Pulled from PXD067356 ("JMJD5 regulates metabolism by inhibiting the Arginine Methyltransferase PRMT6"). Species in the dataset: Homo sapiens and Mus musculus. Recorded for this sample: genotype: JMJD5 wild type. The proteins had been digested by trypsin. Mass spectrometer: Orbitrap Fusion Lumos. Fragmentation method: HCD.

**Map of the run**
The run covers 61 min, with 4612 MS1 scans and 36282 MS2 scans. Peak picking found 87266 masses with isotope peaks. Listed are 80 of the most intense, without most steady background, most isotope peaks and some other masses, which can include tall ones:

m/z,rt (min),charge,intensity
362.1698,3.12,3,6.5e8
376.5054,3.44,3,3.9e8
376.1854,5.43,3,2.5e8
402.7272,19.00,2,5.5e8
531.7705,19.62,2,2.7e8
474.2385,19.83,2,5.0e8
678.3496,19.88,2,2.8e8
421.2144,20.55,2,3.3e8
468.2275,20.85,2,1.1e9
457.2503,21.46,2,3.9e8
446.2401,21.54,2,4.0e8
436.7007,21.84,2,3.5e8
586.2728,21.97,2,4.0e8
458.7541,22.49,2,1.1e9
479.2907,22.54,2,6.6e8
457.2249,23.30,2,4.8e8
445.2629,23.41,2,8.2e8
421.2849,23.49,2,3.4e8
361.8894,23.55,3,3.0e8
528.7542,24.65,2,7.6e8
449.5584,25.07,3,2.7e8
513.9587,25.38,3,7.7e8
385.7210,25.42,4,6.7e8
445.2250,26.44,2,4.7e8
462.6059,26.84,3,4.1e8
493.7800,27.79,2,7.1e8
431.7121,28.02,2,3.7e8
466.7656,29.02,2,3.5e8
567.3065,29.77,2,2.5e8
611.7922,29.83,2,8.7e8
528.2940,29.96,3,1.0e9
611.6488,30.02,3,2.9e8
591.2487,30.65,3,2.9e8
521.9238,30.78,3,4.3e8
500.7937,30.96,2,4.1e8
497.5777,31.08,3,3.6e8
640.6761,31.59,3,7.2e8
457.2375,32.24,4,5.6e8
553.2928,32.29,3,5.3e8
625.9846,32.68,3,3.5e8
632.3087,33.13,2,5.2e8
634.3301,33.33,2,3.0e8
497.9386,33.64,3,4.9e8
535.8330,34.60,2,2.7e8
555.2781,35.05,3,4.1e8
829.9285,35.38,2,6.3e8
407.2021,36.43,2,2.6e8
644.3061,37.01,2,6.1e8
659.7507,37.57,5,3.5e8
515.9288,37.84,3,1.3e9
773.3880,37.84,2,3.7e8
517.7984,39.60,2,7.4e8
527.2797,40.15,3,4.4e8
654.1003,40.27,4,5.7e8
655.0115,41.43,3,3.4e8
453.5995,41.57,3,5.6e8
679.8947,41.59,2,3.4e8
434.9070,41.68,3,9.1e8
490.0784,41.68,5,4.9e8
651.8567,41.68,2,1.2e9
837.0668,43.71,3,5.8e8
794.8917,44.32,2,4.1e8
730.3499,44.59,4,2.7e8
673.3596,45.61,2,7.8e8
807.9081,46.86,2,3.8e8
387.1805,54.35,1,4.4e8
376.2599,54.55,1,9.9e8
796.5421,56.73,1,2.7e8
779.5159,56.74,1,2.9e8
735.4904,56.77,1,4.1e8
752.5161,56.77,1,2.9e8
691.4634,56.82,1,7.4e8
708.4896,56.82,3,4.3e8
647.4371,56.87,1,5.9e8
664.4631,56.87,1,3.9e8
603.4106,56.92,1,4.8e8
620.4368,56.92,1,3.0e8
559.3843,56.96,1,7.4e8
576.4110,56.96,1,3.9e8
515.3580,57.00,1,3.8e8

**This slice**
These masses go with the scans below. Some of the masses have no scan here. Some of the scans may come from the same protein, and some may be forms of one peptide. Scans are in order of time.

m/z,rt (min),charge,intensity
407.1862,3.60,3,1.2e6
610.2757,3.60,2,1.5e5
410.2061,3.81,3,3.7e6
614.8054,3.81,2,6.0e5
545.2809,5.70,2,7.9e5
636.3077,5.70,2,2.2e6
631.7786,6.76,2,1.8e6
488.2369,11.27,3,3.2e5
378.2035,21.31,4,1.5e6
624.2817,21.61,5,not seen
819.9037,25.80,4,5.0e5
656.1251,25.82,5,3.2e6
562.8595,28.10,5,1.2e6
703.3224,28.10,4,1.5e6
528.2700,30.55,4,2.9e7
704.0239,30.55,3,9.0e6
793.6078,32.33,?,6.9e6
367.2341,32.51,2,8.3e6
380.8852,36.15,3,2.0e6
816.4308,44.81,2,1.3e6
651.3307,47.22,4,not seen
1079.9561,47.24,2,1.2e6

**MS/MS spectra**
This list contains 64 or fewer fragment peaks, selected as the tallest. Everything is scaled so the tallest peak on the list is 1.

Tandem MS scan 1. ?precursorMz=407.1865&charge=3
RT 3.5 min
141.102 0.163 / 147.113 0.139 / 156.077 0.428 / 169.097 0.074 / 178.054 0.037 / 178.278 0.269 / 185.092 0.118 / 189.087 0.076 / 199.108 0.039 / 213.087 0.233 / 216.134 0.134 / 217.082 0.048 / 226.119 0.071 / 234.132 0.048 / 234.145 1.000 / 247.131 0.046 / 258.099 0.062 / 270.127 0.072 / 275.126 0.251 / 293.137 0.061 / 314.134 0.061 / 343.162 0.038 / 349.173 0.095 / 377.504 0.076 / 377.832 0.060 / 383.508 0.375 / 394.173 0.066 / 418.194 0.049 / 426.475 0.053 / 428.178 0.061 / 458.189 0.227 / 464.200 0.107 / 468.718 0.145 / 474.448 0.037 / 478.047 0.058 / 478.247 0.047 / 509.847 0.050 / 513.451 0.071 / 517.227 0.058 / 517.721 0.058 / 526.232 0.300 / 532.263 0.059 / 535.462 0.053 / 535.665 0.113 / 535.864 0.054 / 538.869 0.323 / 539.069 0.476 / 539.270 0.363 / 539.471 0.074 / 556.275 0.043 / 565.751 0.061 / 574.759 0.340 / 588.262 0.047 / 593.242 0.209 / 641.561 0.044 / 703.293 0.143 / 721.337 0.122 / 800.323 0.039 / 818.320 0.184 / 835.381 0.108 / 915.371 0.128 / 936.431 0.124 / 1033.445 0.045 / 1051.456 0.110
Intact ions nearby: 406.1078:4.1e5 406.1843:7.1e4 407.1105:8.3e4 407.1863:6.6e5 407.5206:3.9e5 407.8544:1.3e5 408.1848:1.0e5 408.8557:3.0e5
Ions assigned:
| m/z | ion |
|---|---|
| 147.113 | y(1) |
| 234.145 | y(2) |
| 349.173 | y(3) |
| 464.200 | y(4) |
| 593.242 | y(5) |
| 721.337 | y(6) |
| 835.381 | y(7) |
| 418.194 | y(7)^2 |
| 936.431 | y(8) |
| 468.718 | y(8)^2 |
| 1051.456 | y(9) |
| 526.232 | y(9)^2 |
| 574.759 | y(10)^2 |
| 383.508 | y(10)^3 |
| 169.097 | b(2) |
| 216.134 | y(2)-H2O |
| 1033.445 | y(9)-H2O |
| 517.227 | y(9)-H2O^2 |
| 517.721 | y(9)-NH3^2 |
| 565.751 | y(10)-H2O^2 |
| 141.102 | a(2) |
| 314.134 | PDT internal |
| 428.178 | PDTN internal |
| 556.275 | PDTNK internal |
Peptide call: APDTNKEDDSK
Posterior probability: 99%
Could also be: none close
Protein: Insulin receptor substrate 4 (IRS4, O14654)

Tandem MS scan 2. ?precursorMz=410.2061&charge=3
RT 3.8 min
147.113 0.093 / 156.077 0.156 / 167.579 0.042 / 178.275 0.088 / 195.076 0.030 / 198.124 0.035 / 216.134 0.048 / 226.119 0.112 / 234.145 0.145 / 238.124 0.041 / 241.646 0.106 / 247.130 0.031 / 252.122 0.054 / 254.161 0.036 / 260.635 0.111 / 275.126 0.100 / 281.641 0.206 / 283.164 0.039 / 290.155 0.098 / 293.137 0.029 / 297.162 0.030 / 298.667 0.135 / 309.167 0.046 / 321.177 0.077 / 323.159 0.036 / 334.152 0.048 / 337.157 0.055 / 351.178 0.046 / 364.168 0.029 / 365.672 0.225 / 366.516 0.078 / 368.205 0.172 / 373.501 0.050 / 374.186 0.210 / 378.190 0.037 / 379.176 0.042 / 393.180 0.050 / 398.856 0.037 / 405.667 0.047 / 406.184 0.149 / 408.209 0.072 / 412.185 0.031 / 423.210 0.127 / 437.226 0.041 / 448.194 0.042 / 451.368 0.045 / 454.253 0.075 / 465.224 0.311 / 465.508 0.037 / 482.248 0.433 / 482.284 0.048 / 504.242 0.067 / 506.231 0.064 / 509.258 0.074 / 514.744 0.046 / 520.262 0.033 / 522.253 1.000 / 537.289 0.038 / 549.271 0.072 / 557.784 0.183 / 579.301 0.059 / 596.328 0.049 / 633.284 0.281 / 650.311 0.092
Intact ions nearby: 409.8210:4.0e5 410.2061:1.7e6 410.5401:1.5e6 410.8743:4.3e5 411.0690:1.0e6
Ions assigned:
| m/z | ion |
|---|---|
| 147.113 | y(1) |
| 234.145 | y(2) |
| 321.177 | y(3) |
| 408.209 | y(4) |
| 522.253 | y(6) |
| 650.311 | y(7) |
| 374.186 | y(8)^2 |
| 509.258 | y(10)^2 |
| 557.784 | y(11)^2 |
| 368.205 | b(3) |
| 482.248 | b(4) |
| 579.301 | b(5) |
| 290.155 | b(5)^2 |
| 216.134 | y(2)-H2O |
| 504.242 | y(6)-H2O |
| 633.284 | y(7)-NH3 |
| 365.672 | y(8)-NH3^2 |
| 549.271 | y(11)-NH3^2 |
| 195.076 | b(2)-NH3 |
| 351.178 | b(3)-NH3 |
| 281.641 | b(5)-NH3^2 |
| 454.253 | a(4) |
| 198.124 | PQ-CO internal |
| 226.119 | PQ internal |
| 254.161 | PR internal |
Peptide call: NPRNPQGGSSSK
Posterior probability: 99%
Could also be: none close
Protein: Insulin receptor substrate 4 (IRS4, O14654)

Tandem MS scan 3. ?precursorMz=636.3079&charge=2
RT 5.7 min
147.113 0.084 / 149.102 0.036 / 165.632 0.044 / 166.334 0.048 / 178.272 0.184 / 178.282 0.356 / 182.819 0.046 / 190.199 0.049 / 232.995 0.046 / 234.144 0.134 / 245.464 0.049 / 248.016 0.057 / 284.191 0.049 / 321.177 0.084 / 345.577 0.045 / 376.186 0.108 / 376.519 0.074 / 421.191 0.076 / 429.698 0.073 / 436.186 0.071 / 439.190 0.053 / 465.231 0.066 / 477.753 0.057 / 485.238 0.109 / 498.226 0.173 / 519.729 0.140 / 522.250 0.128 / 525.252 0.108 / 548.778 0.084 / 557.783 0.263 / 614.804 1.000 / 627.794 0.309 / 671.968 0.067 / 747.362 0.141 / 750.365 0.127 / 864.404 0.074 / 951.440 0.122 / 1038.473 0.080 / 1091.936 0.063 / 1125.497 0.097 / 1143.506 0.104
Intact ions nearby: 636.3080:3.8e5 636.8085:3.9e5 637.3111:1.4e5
Compared with scan 2, this peptide measures about 43.00 Da heavier. The peaks in common include that scan's y(1), y(2), y(3), y(6) and y(11)^2. Moved by the same mass: that scan's b(4) to 525.252.
Ions assigned:
| m/z | ion |
|---|---|
| 147.113 | y(1) |
| 234.144 | y(2) |
| 321.177 | y(3) |
| 465.231 | y(5) |
| 522.250 | y(6) |
| 747.362 | y(8) |
| 557.783 | y(11)^2 |
| 525.252 | b(4) |
| 750.365 | b(6) |
| 864.404 | b(8) |
| 951.440 | b(9) |
| 1038.473 | b(10) |
| 1125.497 | b(11) |
| 548.778 | y(11)-H2O^2 |
| 627.794 | precursor-NH3^2 |
Peptide call: [Carbamyl]-NPRNPQGGSSSK
Posterior probability: 90%
Could also be: none close
Protein: Insulin receptor substrate 4 (IRS4, O14654)

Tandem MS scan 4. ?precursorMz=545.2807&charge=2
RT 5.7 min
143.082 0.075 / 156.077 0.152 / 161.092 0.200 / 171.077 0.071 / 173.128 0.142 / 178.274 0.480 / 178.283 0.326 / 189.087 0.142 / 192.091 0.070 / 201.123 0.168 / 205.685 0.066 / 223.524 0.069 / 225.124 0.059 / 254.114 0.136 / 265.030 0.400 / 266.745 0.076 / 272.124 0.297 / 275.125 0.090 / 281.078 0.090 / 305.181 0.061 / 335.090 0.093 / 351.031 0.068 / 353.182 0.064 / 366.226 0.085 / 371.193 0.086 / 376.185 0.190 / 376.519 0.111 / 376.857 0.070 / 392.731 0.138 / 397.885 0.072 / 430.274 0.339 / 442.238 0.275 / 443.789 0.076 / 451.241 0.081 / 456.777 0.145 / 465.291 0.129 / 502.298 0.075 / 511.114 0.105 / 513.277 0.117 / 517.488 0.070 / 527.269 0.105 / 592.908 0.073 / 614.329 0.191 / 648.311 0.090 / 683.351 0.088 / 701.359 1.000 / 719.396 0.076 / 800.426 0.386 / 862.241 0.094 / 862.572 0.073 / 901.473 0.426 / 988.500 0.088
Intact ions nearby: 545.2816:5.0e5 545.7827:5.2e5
Ions assigned:
| m/z | ion |
|---|---|
| 305.181 | y(3) |
| 442.238 | y(4) |
| 513.277 | y(5) |
| 614.329 | y(6) |
| 701.359 | y(7) |
| 800.426 | y(8) |
| 901.473 | y(9) |
| 451.241 | y(9)^2 |
| 988.500 | y(10) |
| 189.087 | b(2) |
| 648.311 | b(7) |
| 683.351 | y(7)-H2O |
| 171.077 | b(2)-H2O |
| 272.124 | b(3)-H2O |
| 371.193 | b(4)-H2O |
| 161.092 | a(2) |
| 173.128 | TV-CO internal |
| 201.123 | TV internal |
Peptide call: TSTVSTAHASK
Posterior probability: 99%
Could also be: none close
Protein: Ral GTPase-activating protein subunit beta (RALGAPB, Q86X10)

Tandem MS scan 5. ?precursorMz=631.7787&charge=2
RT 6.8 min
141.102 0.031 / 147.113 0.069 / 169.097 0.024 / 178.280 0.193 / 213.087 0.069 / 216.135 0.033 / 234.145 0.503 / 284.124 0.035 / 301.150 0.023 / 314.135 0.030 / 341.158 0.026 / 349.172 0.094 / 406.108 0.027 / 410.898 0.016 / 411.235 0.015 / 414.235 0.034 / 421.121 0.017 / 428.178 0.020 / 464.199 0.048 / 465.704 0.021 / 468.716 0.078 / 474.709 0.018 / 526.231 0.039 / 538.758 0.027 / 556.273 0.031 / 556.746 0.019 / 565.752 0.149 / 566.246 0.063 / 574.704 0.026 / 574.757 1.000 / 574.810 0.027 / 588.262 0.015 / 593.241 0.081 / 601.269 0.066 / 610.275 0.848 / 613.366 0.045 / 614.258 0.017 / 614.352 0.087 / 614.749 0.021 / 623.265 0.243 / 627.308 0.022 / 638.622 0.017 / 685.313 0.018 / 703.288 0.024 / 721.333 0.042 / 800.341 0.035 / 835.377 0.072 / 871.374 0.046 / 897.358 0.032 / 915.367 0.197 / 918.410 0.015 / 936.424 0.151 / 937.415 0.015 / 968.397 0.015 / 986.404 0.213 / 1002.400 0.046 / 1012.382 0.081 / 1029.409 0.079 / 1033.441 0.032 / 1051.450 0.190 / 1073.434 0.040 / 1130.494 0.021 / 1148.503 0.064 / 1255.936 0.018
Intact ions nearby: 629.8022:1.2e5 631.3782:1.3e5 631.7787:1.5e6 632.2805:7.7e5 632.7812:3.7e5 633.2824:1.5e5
Against scan 1, the neutral mass is about 43.01 Da heavier. Shared peaks include scan 1's y(5), y(6), y(7), y(8), y(8)^2, y(9), y(9)^2 and y(10)^2.
Ions assigned:
| m/z | ion |
|---|---|
| 147.113 | y(1) |
| 234.145 | y(2) |
| 349.172 | y(3) |
| 464.199 | y(4) |
| 593.241 | y(5) |
| 721.333 | y(6) |
| 835.377 | y(7) |
| 936.424 | y(8) |
| 468.716 | y(8)^2 |
| 1051.450 | y(9) |
| 526.231 | y(9)^2 |
| 1148.503 | y(10) |
| 574.757 | y(10)^2 |
| 428.178 | b(4) |
| 1029.409 | b(9) |
| 216.135 | y(2)-H2O |
| 918.410 | y(8)-H2O |
| 1033.441 | y(9)-H2O |
| 1130.494 | y(10)-H2O |
| 565.752 | y(10)-H2O^2 |
| 566.246 | y(10)-NH3^2 |
| 897.358 | b(8)-NH3 |
| 1012.382 | b(9)-NH3 |
| 623.265 | precursor-NH3^2 |
| 213.087 | PD internal |
| 314.135 | PDT internal |
| 556.273 | PDTNK internal |
| 685.313 | PDTNKE internal |
Peptide call: [Carbamyl]-APDTNKEDDSK
Posterior probability: 90%
Could also be: none close
Protein: Insulin receptor substrate 4 (IRS4, O14654)

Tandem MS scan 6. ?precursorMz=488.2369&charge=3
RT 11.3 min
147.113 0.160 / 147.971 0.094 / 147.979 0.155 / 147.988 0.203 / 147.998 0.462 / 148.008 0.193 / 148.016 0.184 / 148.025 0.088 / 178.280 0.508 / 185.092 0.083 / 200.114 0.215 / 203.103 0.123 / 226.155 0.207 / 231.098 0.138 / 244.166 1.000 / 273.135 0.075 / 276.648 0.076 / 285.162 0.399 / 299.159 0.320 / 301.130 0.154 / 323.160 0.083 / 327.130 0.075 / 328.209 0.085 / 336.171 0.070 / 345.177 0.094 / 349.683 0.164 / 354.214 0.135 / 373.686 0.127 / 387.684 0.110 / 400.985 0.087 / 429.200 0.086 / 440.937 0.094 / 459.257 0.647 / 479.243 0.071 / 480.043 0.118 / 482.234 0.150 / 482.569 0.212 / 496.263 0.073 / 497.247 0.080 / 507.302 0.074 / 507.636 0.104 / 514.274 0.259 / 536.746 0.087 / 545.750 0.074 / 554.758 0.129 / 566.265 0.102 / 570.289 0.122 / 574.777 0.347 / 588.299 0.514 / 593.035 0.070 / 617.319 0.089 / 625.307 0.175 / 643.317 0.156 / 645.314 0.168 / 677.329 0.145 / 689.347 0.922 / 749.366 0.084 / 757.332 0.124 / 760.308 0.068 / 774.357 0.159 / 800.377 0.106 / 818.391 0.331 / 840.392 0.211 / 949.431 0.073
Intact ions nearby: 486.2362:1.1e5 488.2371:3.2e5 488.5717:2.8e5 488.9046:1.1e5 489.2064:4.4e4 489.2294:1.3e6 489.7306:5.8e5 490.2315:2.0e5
Ions assigned:
| m/z | ion |
|---|---|
| 147.113 | y(1) |
| 244.166 | y(2) |
| 459.257 | y(4) |
| 588.299 | y(5) |
| 689.347 | y(6) |
| 345.177 | y(6)^2 |
| 818.391 | y(7) |
| 949.431 | y(8) |
| 200.114 | b(1) |
| 328.209 | b(2) |
| 514.274 | b(4) |
| 645.314 | b(5) |
| 323.160 | b(5)^2 |
| 774.357 | b(6) |
| 387.684 | b(6)^2 |
| 226.155 | y(2)-H2O |
| 354.214 | y(3)-H2O |
| 570.289 | y(5)-H2O |
| 336.171 | y(6)-H2O^2 |
| 800.377 | y(7)-H2O |
| 496.263 | b(4)-H2O |
| 497.247 | b(4)-NH3 |
| 757.332 | b(6)-NH3 |
| 429.200 | b(7)-H2O^2 |
| 617.319 | a(5) |
| 482.234 | precursor-H2O^3 |
| 203.103 | ET-CO internal |
| 231.098 | ET internal |
| 482.569 | precursor-H2O^3 13C |
Peptide call: [Carbamyl]-RKGEMETESQPK
Posterior probability: 85%
Could also be: something unlisted (15%)
Protein: PABIR family member 2 (PABIR2, Q7Z309)

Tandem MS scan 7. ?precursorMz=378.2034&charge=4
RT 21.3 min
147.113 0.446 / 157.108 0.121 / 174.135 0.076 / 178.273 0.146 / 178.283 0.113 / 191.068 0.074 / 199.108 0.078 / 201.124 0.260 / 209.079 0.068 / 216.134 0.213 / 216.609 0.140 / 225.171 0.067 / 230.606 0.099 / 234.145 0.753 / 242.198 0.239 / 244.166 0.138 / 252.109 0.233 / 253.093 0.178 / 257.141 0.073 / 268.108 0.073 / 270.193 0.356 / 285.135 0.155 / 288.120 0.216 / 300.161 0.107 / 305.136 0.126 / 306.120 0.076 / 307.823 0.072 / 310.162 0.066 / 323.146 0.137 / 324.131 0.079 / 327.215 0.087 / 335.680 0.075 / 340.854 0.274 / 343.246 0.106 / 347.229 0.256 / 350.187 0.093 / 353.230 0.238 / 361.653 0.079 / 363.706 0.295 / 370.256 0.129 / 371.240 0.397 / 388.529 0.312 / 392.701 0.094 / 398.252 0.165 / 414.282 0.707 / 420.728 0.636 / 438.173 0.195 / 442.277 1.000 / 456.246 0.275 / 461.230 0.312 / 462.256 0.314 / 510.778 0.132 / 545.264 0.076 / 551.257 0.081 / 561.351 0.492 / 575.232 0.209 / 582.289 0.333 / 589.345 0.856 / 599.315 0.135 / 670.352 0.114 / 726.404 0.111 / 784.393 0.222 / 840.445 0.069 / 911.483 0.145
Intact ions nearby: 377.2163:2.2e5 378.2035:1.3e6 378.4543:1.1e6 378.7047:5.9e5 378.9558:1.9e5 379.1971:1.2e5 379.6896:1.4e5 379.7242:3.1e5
Ions assigned:
| m/z | ion |
|---|---|
| 147.113 | y(1) |
| 234.145 | y(2) |
| 347.229 | y(3) |
| 462.256 | y(4) |
| 599.315 | y(5) |
| 300.161 | y(5)^2 |
| 670.352 | y(6) |
| 335.680 | y(6)^2 |
| 784.393 | y(7) |
| 392.701 | y(7)^2 |
| 461.230 | y(8)^2 |
| 307.823 | y(8)^3 |
| 270.193 | b(2) |
| 371.240 | b(3) |
| 442.277 | b(4) |
| 589.345 | b(5) |
| 726.404 | b(6) |
| 363.706 | b(6)^2 |
| 840.445 | b(7) |
| 420.728 | b(7)^2 |
| 911.483 | b(8) |
| 456.246 | b(8)^2 |
| 350.187 | b(9)^3 |
| 582.289 | b(10)^2 |
| 388.529 | b(10)^3 |
| 216.134 | y(2)-H2O |
| 353.230 | b(3)-H2O |
| 242.198 | a(2) |
| 343.246 | a(3) |
| 414.282 | a(4) |
| 561.351 | a(5) |
| 201.124 | LS internal |
| 252.109 | HN internal |
| 253.093 | HD internal |
| 257.141 | FH-CO internal |
| 285.135 | FH internal |
| 323.146 | HNA internal |
| 324.131 | AHD internal |
| 438.173 | NAHD internal |
Peptide call: RITAFHNAHDLSK
Posterior probability: 99%
Could also be: none close
Protein: Cohesin subunit SA-2 (STAG2, Q8N3U4)

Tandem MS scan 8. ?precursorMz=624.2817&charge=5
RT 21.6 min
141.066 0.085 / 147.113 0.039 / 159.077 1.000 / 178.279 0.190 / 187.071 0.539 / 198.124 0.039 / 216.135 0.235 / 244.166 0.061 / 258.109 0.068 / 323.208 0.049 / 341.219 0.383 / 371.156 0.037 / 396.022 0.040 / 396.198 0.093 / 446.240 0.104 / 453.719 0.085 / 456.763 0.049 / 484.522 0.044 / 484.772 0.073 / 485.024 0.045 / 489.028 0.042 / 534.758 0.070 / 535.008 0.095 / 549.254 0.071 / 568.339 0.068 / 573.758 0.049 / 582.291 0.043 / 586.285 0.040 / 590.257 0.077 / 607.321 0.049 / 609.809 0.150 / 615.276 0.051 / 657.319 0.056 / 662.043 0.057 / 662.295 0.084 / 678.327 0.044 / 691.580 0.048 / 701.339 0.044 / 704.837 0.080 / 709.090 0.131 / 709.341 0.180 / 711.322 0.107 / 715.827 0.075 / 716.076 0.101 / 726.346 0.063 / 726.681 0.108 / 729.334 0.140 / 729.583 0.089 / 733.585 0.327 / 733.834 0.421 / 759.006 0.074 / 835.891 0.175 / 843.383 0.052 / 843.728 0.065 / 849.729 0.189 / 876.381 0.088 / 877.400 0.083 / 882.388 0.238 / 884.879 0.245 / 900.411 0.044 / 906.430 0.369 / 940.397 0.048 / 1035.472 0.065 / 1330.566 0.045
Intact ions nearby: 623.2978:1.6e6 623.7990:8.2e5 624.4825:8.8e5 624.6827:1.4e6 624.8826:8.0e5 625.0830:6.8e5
Ions assigned:
| m/z | ion |
|---|---|
| 147.113 | y(1) |
| 244.166 | y(2) |
| 341.219 | y(3) |
| 607.321 | y(5) |
| 906.430 | y(8) |
| 453.719 | y(8)^2 |
| 609.809 | y(11)^2 |
| 884.879 | y(17)^2 |
| 590.257 | y(17)^3 |
| 759.006 | y(22)^3 |
| 882.388 | y(26)^3 |
| 187.071 | b(2) |
| 258.109 | b(3) |
| 657.319 | b(7) |
| 843.383 | b(9) |
| 900.411 | b(10) |
| 323.208 | y(3)-H2O |
| 701.339 | y(14)-H3PO4^2 |
| 835.891 | y(17)-H3PO4^2 |
| 159.077 | a(2) |
| 198.124 | SK-H2O internal |
| 216.135 | SK internal |
| 371.156 | PSGE internal |
Peptide call: DAASKPSGEGSFSKPGDGGS[Phospho]PSKPSDHEPPK
Posterior probability: 85%
Could also be: something unlisted (15%)
Protein: Insulin receptor substrate 4 (IRS4, O14654)

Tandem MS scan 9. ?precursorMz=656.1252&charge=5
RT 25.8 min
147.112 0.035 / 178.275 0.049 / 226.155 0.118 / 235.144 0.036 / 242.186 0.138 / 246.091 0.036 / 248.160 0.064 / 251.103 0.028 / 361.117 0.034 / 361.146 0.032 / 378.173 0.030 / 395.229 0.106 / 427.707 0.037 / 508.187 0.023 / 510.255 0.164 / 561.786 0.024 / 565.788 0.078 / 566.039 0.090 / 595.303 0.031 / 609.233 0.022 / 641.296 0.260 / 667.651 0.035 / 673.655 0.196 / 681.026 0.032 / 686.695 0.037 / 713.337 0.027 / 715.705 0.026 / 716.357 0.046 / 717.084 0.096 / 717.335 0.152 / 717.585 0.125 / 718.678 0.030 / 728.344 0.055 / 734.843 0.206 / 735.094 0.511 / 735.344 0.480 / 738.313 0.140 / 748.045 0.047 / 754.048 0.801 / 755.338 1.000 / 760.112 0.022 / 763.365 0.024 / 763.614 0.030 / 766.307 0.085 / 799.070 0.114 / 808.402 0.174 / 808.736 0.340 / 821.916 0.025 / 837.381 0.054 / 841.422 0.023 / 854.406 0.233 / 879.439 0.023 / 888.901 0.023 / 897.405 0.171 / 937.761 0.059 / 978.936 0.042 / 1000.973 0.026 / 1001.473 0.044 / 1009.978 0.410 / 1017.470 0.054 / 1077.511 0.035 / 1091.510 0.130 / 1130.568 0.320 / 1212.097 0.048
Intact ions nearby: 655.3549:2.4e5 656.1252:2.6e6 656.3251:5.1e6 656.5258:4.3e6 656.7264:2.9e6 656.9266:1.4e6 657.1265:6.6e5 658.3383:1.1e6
Ions assigned:
| m/z | ion |
|---|---|
| 147.112 | y(1) |
| 248.160 | y(2) |
| 395.229 | y(3) |
| 510.255 | y(4) |
| 641.296 | y(5) |
| 755.338 | y(6) |
| 378.173 | y(6)^2 |
| 854.406 | y(7) |
| 427.707 | y(7)^2 |
| 1017.470 | y(8) |
| 242.186 | b(2) |
| 686.695 | b(18)^3 |
| 715.705 | b(19)^3 |
| 1130.568 | b(20)^2 |
| 754.048 | b(20)^3 |
| 1212.097 | b(21)^2 |
| 808.402 | b(21)^3 |
| 841.422 | b(22)^3 |
| 879.439 | b(23)^3 |
| 738.313 | y(6)-NH3 |
| 837.381 | y(7)-NH3 |
| 226.155 | KP internal |
| 246.091 | NM internal |
| 361.117 | NMD internal |
| 508.187 | NMDF internal |
| 808.736 | b(21)^3 13C |
Peptide call: IKPKPQKPTHEQREADSSSDYVNMDFTK
Posterior probability: 90%
Could also be: none close
Protein: Insulin receptor substrate 4 (IRS4, O14654)

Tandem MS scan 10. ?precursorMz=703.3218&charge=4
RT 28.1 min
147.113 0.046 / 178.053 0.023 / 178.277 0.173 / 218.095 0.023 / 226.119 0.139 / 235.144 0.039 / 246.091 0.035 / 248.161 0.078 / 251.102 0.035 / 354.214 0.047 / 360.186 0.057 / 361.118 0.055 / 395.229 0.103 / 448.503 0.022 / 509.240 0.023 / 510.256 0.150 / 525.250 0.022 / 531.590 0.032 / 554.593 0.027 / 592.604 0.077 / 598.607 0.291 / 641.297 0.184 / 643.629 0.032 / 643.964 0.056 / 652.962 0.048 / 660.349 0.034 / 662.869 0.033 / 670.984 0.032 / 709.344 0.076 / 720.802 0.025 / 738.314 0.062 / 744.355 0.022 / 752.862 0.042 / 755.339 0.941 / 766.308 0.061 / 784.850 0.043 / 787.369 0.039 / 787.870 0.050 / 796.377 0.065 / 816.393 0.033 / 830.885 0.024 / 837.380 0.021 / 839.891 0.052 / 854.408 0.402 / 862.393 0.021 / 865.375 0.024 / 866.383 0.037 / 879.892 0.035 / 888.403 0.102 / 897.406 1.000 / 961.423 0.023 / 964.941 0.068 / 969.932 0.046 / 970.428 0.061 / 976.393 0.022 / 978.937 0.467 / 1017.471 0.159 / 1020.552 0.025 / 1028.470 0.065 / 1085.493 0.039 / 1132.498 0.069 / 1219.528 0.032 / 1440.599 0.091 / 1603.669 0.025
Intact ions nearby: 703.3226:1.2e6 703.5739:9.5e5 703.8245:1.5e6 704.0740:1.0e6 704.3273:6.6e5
Against scan 9, this peptide measures about 466.33 Da lighter. Shared peaks include that scan's y(1), y(2), y(3), y(4), y(5), y(6), y(7) and y(8). Shifted by that mass, divided by the ion's charge: scan 9's b(20)^2 to 897.406 (b(16)^2 here), b(20)^3 to 598.607 (b(16)^3 here), b(21)^2 to 978.937 (b(17)^2 here), b(21)^3 to 652.962 (b(17)^3 here).
Ions assigned:
| m/z | ion |
|---|---|
| 147.113 | y(1) |
| 248.161 | y(2) |
| 395.229 | y(3) |
| 510.256 | y(4) |
| 641.297 | y(5) |
| 755.339 | y(6) |
| 854.408 | y(7) |
| 1017.471 | y(8) |
| 509.240 | y(8)^2 |
| 1132.498 | y(9) |
| 1219.528 | y(10) |
| 862.393 | y(22)^3 |
| 226.119 | b(2) |
| 354.214 | b(3) |
| 709.344 | b(12)^2 |
| 752.862 | b(13)^2 |
| 796.377 | b(14)^2 |
| 839.891 | b(15)^2 |
| 897.406 | b(16)^2 |
| 598.607 | b(16)^3 |
| 978.937 | b(17)^2 |
| 652.962 | b(17)^3 |
| 1028.470 | b(18)^2 |
| 1085.493 | b(19)^2 |
| 738.314 | y(6)-NH3 |
| 837.380 | y(7)-NH3 |
| 787.369 | b(14)-H2O^2 |
| 787.870 | b(14)-NH3^2 |
| 830.885 | b(15)-H2O^2 |
| 888.403 | b(16)-H2O^2 |
| 969.932 | b(17)-H2O^2 |
| 970.428 | b(17)-NH3^2 |
| 218.095 | NM-CO internal |
| 246.091 | NM internal |
| 361.118 | NMD internal |
Peptide call: PQKPTHEQREADSSSDYVNMDFTK
Posterior probability: 99%
Could also be: none close
Protein: Insulin receptor substrate 4 (IRS4, O14654)

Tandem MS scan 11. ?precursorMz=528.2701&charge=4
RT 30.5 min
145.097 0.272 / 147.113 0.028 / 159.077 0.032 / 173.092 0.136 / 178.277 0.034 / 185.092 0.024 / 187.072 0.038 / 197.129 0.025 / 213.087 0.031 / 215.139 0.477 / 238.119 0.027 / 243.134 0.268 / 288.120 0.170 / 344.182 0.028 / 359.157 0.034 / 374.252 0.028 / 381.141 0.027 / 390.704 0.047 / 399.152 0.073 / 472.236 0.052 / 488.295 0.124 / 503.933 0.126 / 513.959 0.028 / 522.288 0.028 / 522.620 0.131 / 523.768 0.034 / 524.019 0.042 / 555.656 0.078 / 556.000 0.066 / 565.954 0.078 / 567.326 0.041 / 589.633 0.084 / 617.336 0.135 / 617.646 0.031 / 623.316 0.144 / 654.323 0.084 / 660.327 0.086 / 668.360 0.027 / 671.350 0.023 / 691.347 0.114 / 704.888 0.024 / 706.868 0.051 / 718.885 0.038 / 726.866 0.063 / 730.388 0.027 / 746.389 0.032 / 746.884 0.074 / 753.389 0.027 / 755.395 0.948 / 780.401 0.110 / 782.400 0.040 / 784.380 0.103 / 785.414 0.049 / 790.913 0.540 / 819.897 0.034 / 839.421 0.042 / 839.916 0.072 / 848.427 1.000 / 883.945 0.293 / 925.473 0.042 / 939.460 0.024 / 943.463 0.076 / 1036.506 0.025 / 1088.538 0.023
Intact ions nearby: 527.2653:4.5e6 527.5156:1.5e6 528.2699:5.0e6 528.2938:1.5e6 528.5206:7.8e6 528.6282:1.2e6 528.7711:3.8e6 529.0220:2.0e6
Ions assigned:
| m/z | ion |
|---|---|
| 147.113 | y(1) |
| 374.252 | y(3) |
| 488.295 | y(4) |
| 617.336 | y(5) |
| 780.401 | y(6) |
| 390.704 | y(6)^2 |
| 943.463 | y(7) |
| 472.236 | y(7)^2 |
| 671.350 | y(10)^2 |
| 706.868 | y(11)^2 |
| 755.395 | y(12)^2 |
| 503.933 | y(12)^3 |
| 790.913 | y(13)^2 |
| 848.427 | y(14)^2 |
| 565.954 | y(14)^3 |
| 883.945 | y(15)^2 |
| 589.633 | y(15)^3 |
| 623.316 | y(16)^3 |
| 243.134 | b(2) |
| 344.182 | b(3) |
| 925.473 | b(9) |
| 746.389 | y(12)-H2O^2 |
| 746.884 | y(12)-NH3^2 |
| 782.400 | y(13)-NH3^2 |
| 839.421 | y(14)-H2O^2 |
| 839.916 | y(14)-NH3^2 |
| 215.139 | a(2) |
| 523.768 | precursor-H2O^4 |
| 524.019 | precursor-NH3^4 |
| 145.097 | TA-CO internal |
| 159.077 | AD-CO internal |
| 173.092 | TA internal |
| 187.072 | AD internal |
| 288.120 | TAD internal |
| 359.157 | TADA internal |
| 567.326 | PARLE internal |
| 730.388 | PARLEY internal |
Peptide call: LETADAPARLEYYENARK
Posterior probability: 99%
Could also be: none close
Protein: Insulin receptor substrate 4 (IRS4, O14654)

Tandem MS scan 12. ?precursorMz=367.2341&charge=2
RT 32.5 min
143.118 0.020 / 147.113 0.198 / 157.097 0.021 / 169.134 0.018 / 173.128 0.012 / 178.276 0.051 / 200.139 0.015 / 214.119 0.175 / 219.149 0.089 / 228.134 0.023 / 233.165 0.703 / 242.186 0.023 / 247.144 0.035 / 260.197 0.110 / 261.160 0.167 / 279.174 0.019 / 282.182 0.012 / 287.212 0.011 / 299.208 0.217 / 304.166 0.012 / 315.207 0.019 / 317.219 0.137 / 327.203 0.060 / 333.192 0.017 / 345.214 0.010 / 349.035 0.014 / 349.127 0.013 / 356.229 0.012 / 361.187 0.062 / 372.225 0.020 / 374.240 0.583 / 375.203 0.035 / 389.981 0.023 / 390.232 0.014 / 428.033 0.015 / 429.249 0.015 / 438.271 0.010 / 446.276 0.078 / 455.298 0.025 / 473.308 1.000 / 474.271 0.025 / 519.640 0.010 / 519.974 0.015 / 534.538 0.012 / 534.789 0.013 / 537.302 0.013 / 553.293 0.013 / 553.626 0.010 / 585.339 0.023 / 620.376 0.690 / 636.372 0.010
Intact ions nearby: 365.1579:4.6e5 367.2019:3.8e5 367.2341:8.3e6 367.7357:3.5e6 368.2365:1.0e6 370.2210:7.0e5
Ions assigned:
| m/z | ion |
|---|---|
| 147.113 | y(1) |
| 260.197 | y(2) |
| 317.219 | y(3) |
| 374.240 | y(4) |
| 473.308 | y(5) |
| 620.376 | y(6) |
| 261.160 | b(2) |
| 474.271 | b(5) |
| 242.186 | y(2)-H2O |
| 299.208 | y(3)-H2O |
| 356.229 | y(4)-H2O |
| 233.165 | a(2) |
| 446.276 | a(5) |
| 157.097 | VG internal |
| 214.119 | VGG internal |
| 219.149 | FV-CO internal |
| 228.134 | GGI internal |
| 247.144 | FV internal |
| 304.166 | FVG internal |
| 327.203 | VGGI internal |
| 361.187 | FVGG internal |
Peptide call: IFVGGIK
Posterior probability: 45%
Could also be: LFVGGIK (45%); LFVGGLK (5%)
I/L variants: identical fragment masses.
Protein: Heterogeneous nuclear ribonucleoproteins A2/B1 (HNRNPA2B1, P22626) (or a close relative)

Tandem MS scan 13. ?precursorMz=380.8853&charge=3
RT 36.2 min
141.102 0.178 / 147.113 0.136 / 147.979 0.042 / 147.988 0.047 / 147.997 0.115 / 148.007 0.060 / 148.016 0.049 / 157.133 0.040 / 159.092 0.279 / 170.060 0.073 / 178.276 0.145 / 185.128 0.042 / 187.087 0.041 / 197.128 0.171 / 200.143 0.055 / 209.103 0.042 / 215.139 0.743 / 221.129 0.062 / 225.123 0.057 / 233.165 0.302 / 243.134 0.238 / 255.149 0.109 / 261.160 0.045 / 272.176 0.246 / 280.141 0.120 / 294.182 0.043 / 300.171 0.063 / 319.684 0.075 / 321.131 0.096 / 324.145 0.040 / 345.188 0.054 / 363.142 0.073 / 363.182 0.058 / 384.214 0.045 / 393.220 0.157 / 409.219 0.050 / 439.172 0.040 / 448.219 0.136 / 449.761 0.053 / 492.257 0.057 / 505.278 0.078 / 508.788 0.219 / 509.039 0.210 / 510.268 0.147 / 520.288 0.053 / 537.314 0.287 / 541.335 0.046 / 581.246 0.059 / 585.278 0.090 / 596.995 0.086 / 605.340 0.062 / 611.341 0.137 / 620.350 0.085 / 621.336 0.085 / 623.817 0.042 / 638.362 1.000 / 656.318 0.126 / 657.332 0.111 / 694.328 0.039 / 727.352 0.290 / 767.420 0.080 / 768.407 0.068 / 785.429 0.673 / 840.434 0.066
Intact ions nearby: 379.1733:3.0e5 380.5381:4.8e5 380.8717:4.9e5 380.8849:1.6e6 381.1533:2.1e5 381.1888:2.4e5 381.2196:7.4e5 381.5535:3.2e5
Ions assigned:
| m/z | ion |
|---|---|
| 147.113 | y(1) |
| 294.182 | y(2) |
| 537.314 | y(4) |
| 638.362 | y(5) |
| 319.684 | y(5)^2 |
| 785.429 | y(6) |
| 393.220 | y(6)^2 |
| 449.761 | y(7)^2 |
| 243.134 | b(2) |
| 520.288 | y(4)-NH3 |
| 620.350 | y(5)-H2O |
| 621.336 | y(5)-NH3 |
| 767.420 | y(6)-H2O |
| 768.407 | y(6)-NH3 |
| 384.214 | y(6)-H2O^2 |
| 505.278 | y(8)-H2O^2 |
| 225.123 | b(2)-H2O |
| 215.139 | a(2) |
| 233.165 | LF-CO internal |
| 261.160 | LF internal |
| 345.188 | TSR internal |
| 492.257 | FTSR internal |
Peptide call: LELFTSRFK
Posterior probability: 99%
Could also be: none close
Protein: Cohesin subunit SA-2 (STAG2, Q8N3U4) (or a close relative)

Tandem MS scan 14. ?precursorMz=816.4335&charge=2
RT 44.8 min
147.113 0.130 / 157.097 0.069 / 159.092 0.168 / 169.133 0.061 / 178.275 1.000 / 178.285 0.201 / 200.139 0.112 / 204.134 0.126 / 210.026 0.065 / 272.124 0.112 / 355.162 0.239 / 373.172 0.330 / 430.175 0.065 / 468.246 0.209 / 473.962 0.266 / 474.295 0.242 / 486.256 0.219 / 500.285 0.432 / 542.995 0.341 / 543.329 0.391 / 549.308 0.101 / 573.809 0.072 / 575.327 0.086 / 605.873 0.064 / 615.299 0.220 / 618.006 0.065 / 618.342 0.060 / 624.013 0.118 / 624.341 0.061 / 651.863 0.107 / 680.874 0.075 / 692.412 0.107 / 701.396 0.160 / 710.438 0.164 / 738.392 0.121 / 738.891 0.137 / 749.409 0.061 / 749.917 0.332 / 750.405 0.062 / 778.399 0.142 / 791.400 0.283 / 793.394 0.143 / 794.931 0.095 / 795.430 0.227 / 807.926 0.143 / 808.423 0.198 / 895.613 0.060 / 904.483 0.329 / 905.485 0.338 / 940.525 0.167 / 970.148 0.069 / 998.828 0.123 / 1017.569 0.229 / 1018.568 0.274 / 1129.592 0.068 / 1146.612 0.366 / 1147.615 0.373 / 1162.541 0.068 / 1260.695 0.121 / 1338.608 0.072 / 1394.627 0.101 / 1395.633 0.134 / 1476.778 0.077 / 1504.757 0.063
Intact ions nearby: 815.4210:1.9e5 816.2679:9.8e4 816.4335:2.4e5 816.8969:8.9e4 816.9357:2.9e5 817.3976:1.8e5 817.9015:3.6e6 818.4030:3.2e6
Ions assigned:
| m/z | ion |
|---|---|
| 147.113 | y(1) |
| 204.134 | y(2) |
| 575.327 | y(5) |
| 791.400 | y(7) |
| 904.483 | y(8) |
| 1017.569 | y(9) |
| 1146.612 | y(10) |
| 573.809 | y(10)^2 |
| 680.874 | y(12)^2 |
| 738.392 | y(13)^2 |
| 157.097 | b(1) |
| 272.124 | b(2) |
| 373.172 | b(3) |
| 486.256 | b(4) |
| 615.299 | b(5) |
| 500.285 | y(9)-H2O^2 |
| 1129.592 | y(10)-NH3 |
| 355.162 | b(3)-H2O |
| 468.246 | b(4)-H2O |
| 807.926 | precursor-NH3^2 |
| 738.891 | y(13)^2 13C |
| 808.423 | precursor-NH3^2 13C |
| 905.485 | y(8) 13C |
| 1018.568 | y(9) 13C |
| 1147.615 | y(10) 13C |
Peptide call: [Carbamyl]-IDTIEIITDRQSGK
Posterior probability: 90%
Could also be: none close
Protein: Heterogeneous nuclear ribonucleoproteins A2/B1 (HNRNPA2B1, P22626)

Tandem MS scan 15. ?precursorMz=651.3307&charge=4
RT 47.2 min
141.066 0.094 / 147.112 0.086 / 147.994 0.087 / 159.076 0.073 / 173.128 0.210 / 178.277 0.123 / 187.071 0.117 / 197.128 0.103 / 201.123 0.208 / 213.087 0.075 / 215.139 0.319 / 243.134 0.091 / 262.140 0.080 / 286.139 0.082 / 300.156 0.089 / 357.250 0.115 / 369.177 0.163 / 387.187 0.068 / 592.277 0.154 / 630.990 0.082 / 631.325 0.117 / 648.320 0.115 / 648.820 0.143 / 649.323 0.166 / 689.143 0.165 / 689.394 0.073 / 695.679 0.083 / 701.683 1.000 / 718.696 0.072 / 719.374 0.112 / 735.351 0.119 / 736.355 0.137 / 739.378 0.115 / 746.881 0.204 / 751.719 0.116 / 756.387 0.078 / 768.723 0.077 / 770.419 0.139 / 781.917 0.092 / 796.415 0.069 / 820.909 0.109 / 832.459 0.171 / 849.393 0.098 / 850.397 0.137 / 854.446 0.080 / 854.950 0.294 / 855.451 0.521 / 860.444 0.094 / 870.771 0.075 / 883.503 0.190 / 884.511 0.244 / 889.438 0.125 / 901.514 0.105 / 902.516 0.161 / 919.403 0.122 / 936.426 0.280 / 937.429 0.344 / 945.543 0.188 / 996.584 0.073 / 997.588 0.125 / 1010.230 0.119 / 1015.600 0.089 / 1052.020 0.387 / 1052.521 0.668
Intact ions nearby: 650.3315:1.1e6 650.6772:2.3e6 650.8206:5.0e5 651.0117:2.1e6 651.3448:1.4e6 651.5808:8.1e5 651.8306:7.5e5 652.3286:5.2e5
Ions assigned:
| m/z | ion |
|---|---|
| 147.112 | y(1) |
| 756.387 | y(12)^2 |
| 820.909 | y(13)^2 |
| 889.438 | y(14)^2 |
| 630.990 | y(15)^3 |
| 1052.020 | y(17)^2 |
| 701.683 | y(17)^3 |
| 739.378 | y(18)^3 |
| 187.071 | b(2) |
| 300.156 | b(3) |
| 387.187 | b(4) |
| 369.177 | b(4)-H2O |
| 159.076 | a(2) |
| 631.325 | y(15)^3 13C |
| 1052.521 | y(17)^2 13C |
Peptide call: ADLSIPDLHEIVTEELEERHEK
Posterior probability: 90%
Could also be: none close
Protein: Ral GTPase-activating protein subunit beta (RALGAPB, Q86X10)

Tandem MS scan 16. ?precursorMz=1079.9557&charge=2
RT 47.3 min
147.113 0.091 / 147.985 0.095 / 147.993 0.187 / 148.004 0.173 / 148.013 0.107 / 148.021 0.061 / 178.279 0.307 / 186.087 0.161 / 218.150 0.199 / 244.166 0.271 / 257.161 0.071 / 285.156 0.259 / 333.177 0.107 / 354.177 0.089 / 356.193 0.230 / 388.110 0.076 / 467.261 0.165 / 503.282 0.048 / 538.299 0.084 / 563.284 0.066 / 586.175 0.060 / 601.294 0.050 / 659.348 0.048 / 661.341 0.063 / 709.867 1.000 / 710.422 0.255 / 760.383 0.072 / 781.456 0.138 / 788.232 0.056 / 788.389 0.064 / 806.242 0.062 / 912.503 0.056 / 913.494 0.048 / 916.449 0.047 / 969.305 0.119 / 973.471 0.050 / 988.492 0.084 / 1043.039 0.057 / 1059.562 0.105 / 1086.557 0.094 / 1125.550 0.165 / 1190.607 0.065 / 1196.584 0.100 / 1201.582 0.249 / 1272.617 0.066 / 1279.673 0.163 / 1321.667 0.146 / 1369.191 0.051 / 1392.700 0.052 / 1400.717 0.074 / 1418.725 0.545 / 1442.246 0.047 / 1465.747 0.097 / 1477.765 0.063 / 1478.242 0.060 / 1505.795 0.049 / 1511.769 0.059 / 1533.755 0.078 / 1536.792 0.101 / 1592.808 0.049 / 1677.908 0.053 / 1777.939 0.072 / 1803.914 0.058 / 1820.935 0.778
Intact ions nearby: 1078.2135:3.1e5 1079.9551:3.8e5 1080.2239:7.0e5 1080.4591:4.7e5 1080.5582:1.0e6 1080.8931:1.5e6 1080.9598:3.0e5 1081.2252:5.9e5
Ions assigned:
| m/z | ion |
|---|---|
| 147.113 | y(1) |
| 244.166 | y(2) |
| 710.422 | y(8) |
| 781.456 | y(9) |
| 912.503 | y(10) |
| 1059.562 | y(11) |
| 1190.607 | y(12) |
| 388.110 | b(3) |
| 806.242 | b(7) |
| 969.305 | b(8) |
| 586.175 | b(5)-H2O |
| 788.232 | b(7)-H2O |
Peptide call: [Carbamyl]-DNDSESDYMFMAPGAGAIPK
Posterior probability: 35%
Could also be: something unlisted (65%)
Protein: Insulin receptor substrate 4 (IRS4, O14654), if the peptide is right

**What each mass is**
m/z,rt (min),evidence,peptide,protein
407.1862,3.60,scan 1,APDTNKEDDSK,IRS4
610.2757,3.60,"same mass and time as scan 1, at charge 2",APDTNKEDDSK,IRS4
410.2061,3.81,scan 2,NPRNPQGGSSSK,IRS4
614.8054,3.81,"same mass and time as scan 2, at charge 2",NPRNPQGGSSSK,IRS4
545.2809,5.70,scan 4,TSTVSTAHASK,RALGAPB
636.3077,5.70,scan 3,[Carbamyl]-NPRNPQGGSSSK,IRS4
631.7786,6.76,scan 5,[Carbamyl]-APDTNKEDDSK,IRS4
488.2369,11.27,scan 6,[Carbamyl]-RKGEMETESQPK,PABIR2
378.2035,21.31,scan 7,RITAFHNAHDLSK,STAG2
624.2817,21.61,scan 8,DAASKPSGEGSFSKPGDGGS[Phospho]PSKPSDHEPPK,IRS4
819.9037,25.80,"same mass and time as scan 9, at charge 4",IKPKPQKPTHEQREADSSSDYVNMDFTK,IRS4
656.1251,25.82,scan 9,IKPKPQKPTHEQREADSSSDYVNMDFTK,IRS4
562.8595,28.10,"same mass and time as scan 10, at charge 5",PQKPTHEQREADSSSDYVNMDFTK,IRS4
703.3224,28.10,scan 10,PQKPTHEQREADSSSDYVNMDFTK,IRS4
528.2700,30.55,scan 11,LETADAPARLEYYENARK,IRS4
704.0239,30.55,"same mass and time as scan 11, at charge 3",LETADAPARLEYYENARK,IRS4
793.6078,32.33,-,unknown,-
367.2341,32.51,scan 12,IFVGGIK (I or L uncertain),HNRNPA2B1 (or a close relative)
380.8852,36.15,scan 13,LELFTSRFK,STAG2 (or a close relative)
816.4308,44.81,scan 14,[Carbamyl]-IDTIEIITDRQSGK,HNRNPA2B1
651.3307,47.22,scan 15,ADLSIPDLHEIVTEELEERHEK,RALGAPB
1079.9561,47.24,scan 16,[Carbamyl]-DNDSESDYMFMAPGAGAIPK (only a guess),"IRS4, if the peptide is right"

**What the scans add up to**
- Scans 1, 2, 3, 5, 8, 9, 10 and 11: 6 peptides of Insulin receptor substrate 4 (IRS4, O14654). These scans cover residues 100-117, 761-771, 792-803, 853-883 and 901-928 of its 1257 residues. Scan 16 may belong here too.
- Scans 4 and 15: 2 peptides of Ral GTPase-activating protein subunit beta (RALGAPB, Q86X10). These scans cover residues 398-408 and 1040-1061 of its 1494 residues.
- Scans 7 and 13: 2 peptides of Cohesin subunit SA-2 (STAG2, Q8N3U4). These scans cover residues 364-372 and 693-705 of its 1231 residues. 1 of the peptides could also come from a close relative.
- Scans 12 and 14: 2 peptides of Heterogeneous nuclear ribonucleoproteins A2/B1 (HNRNPA2B1, P22626). These scans cover residues 114-120 and 138-151 of its 353 residues. 1 of the peptides could also come from a close relative.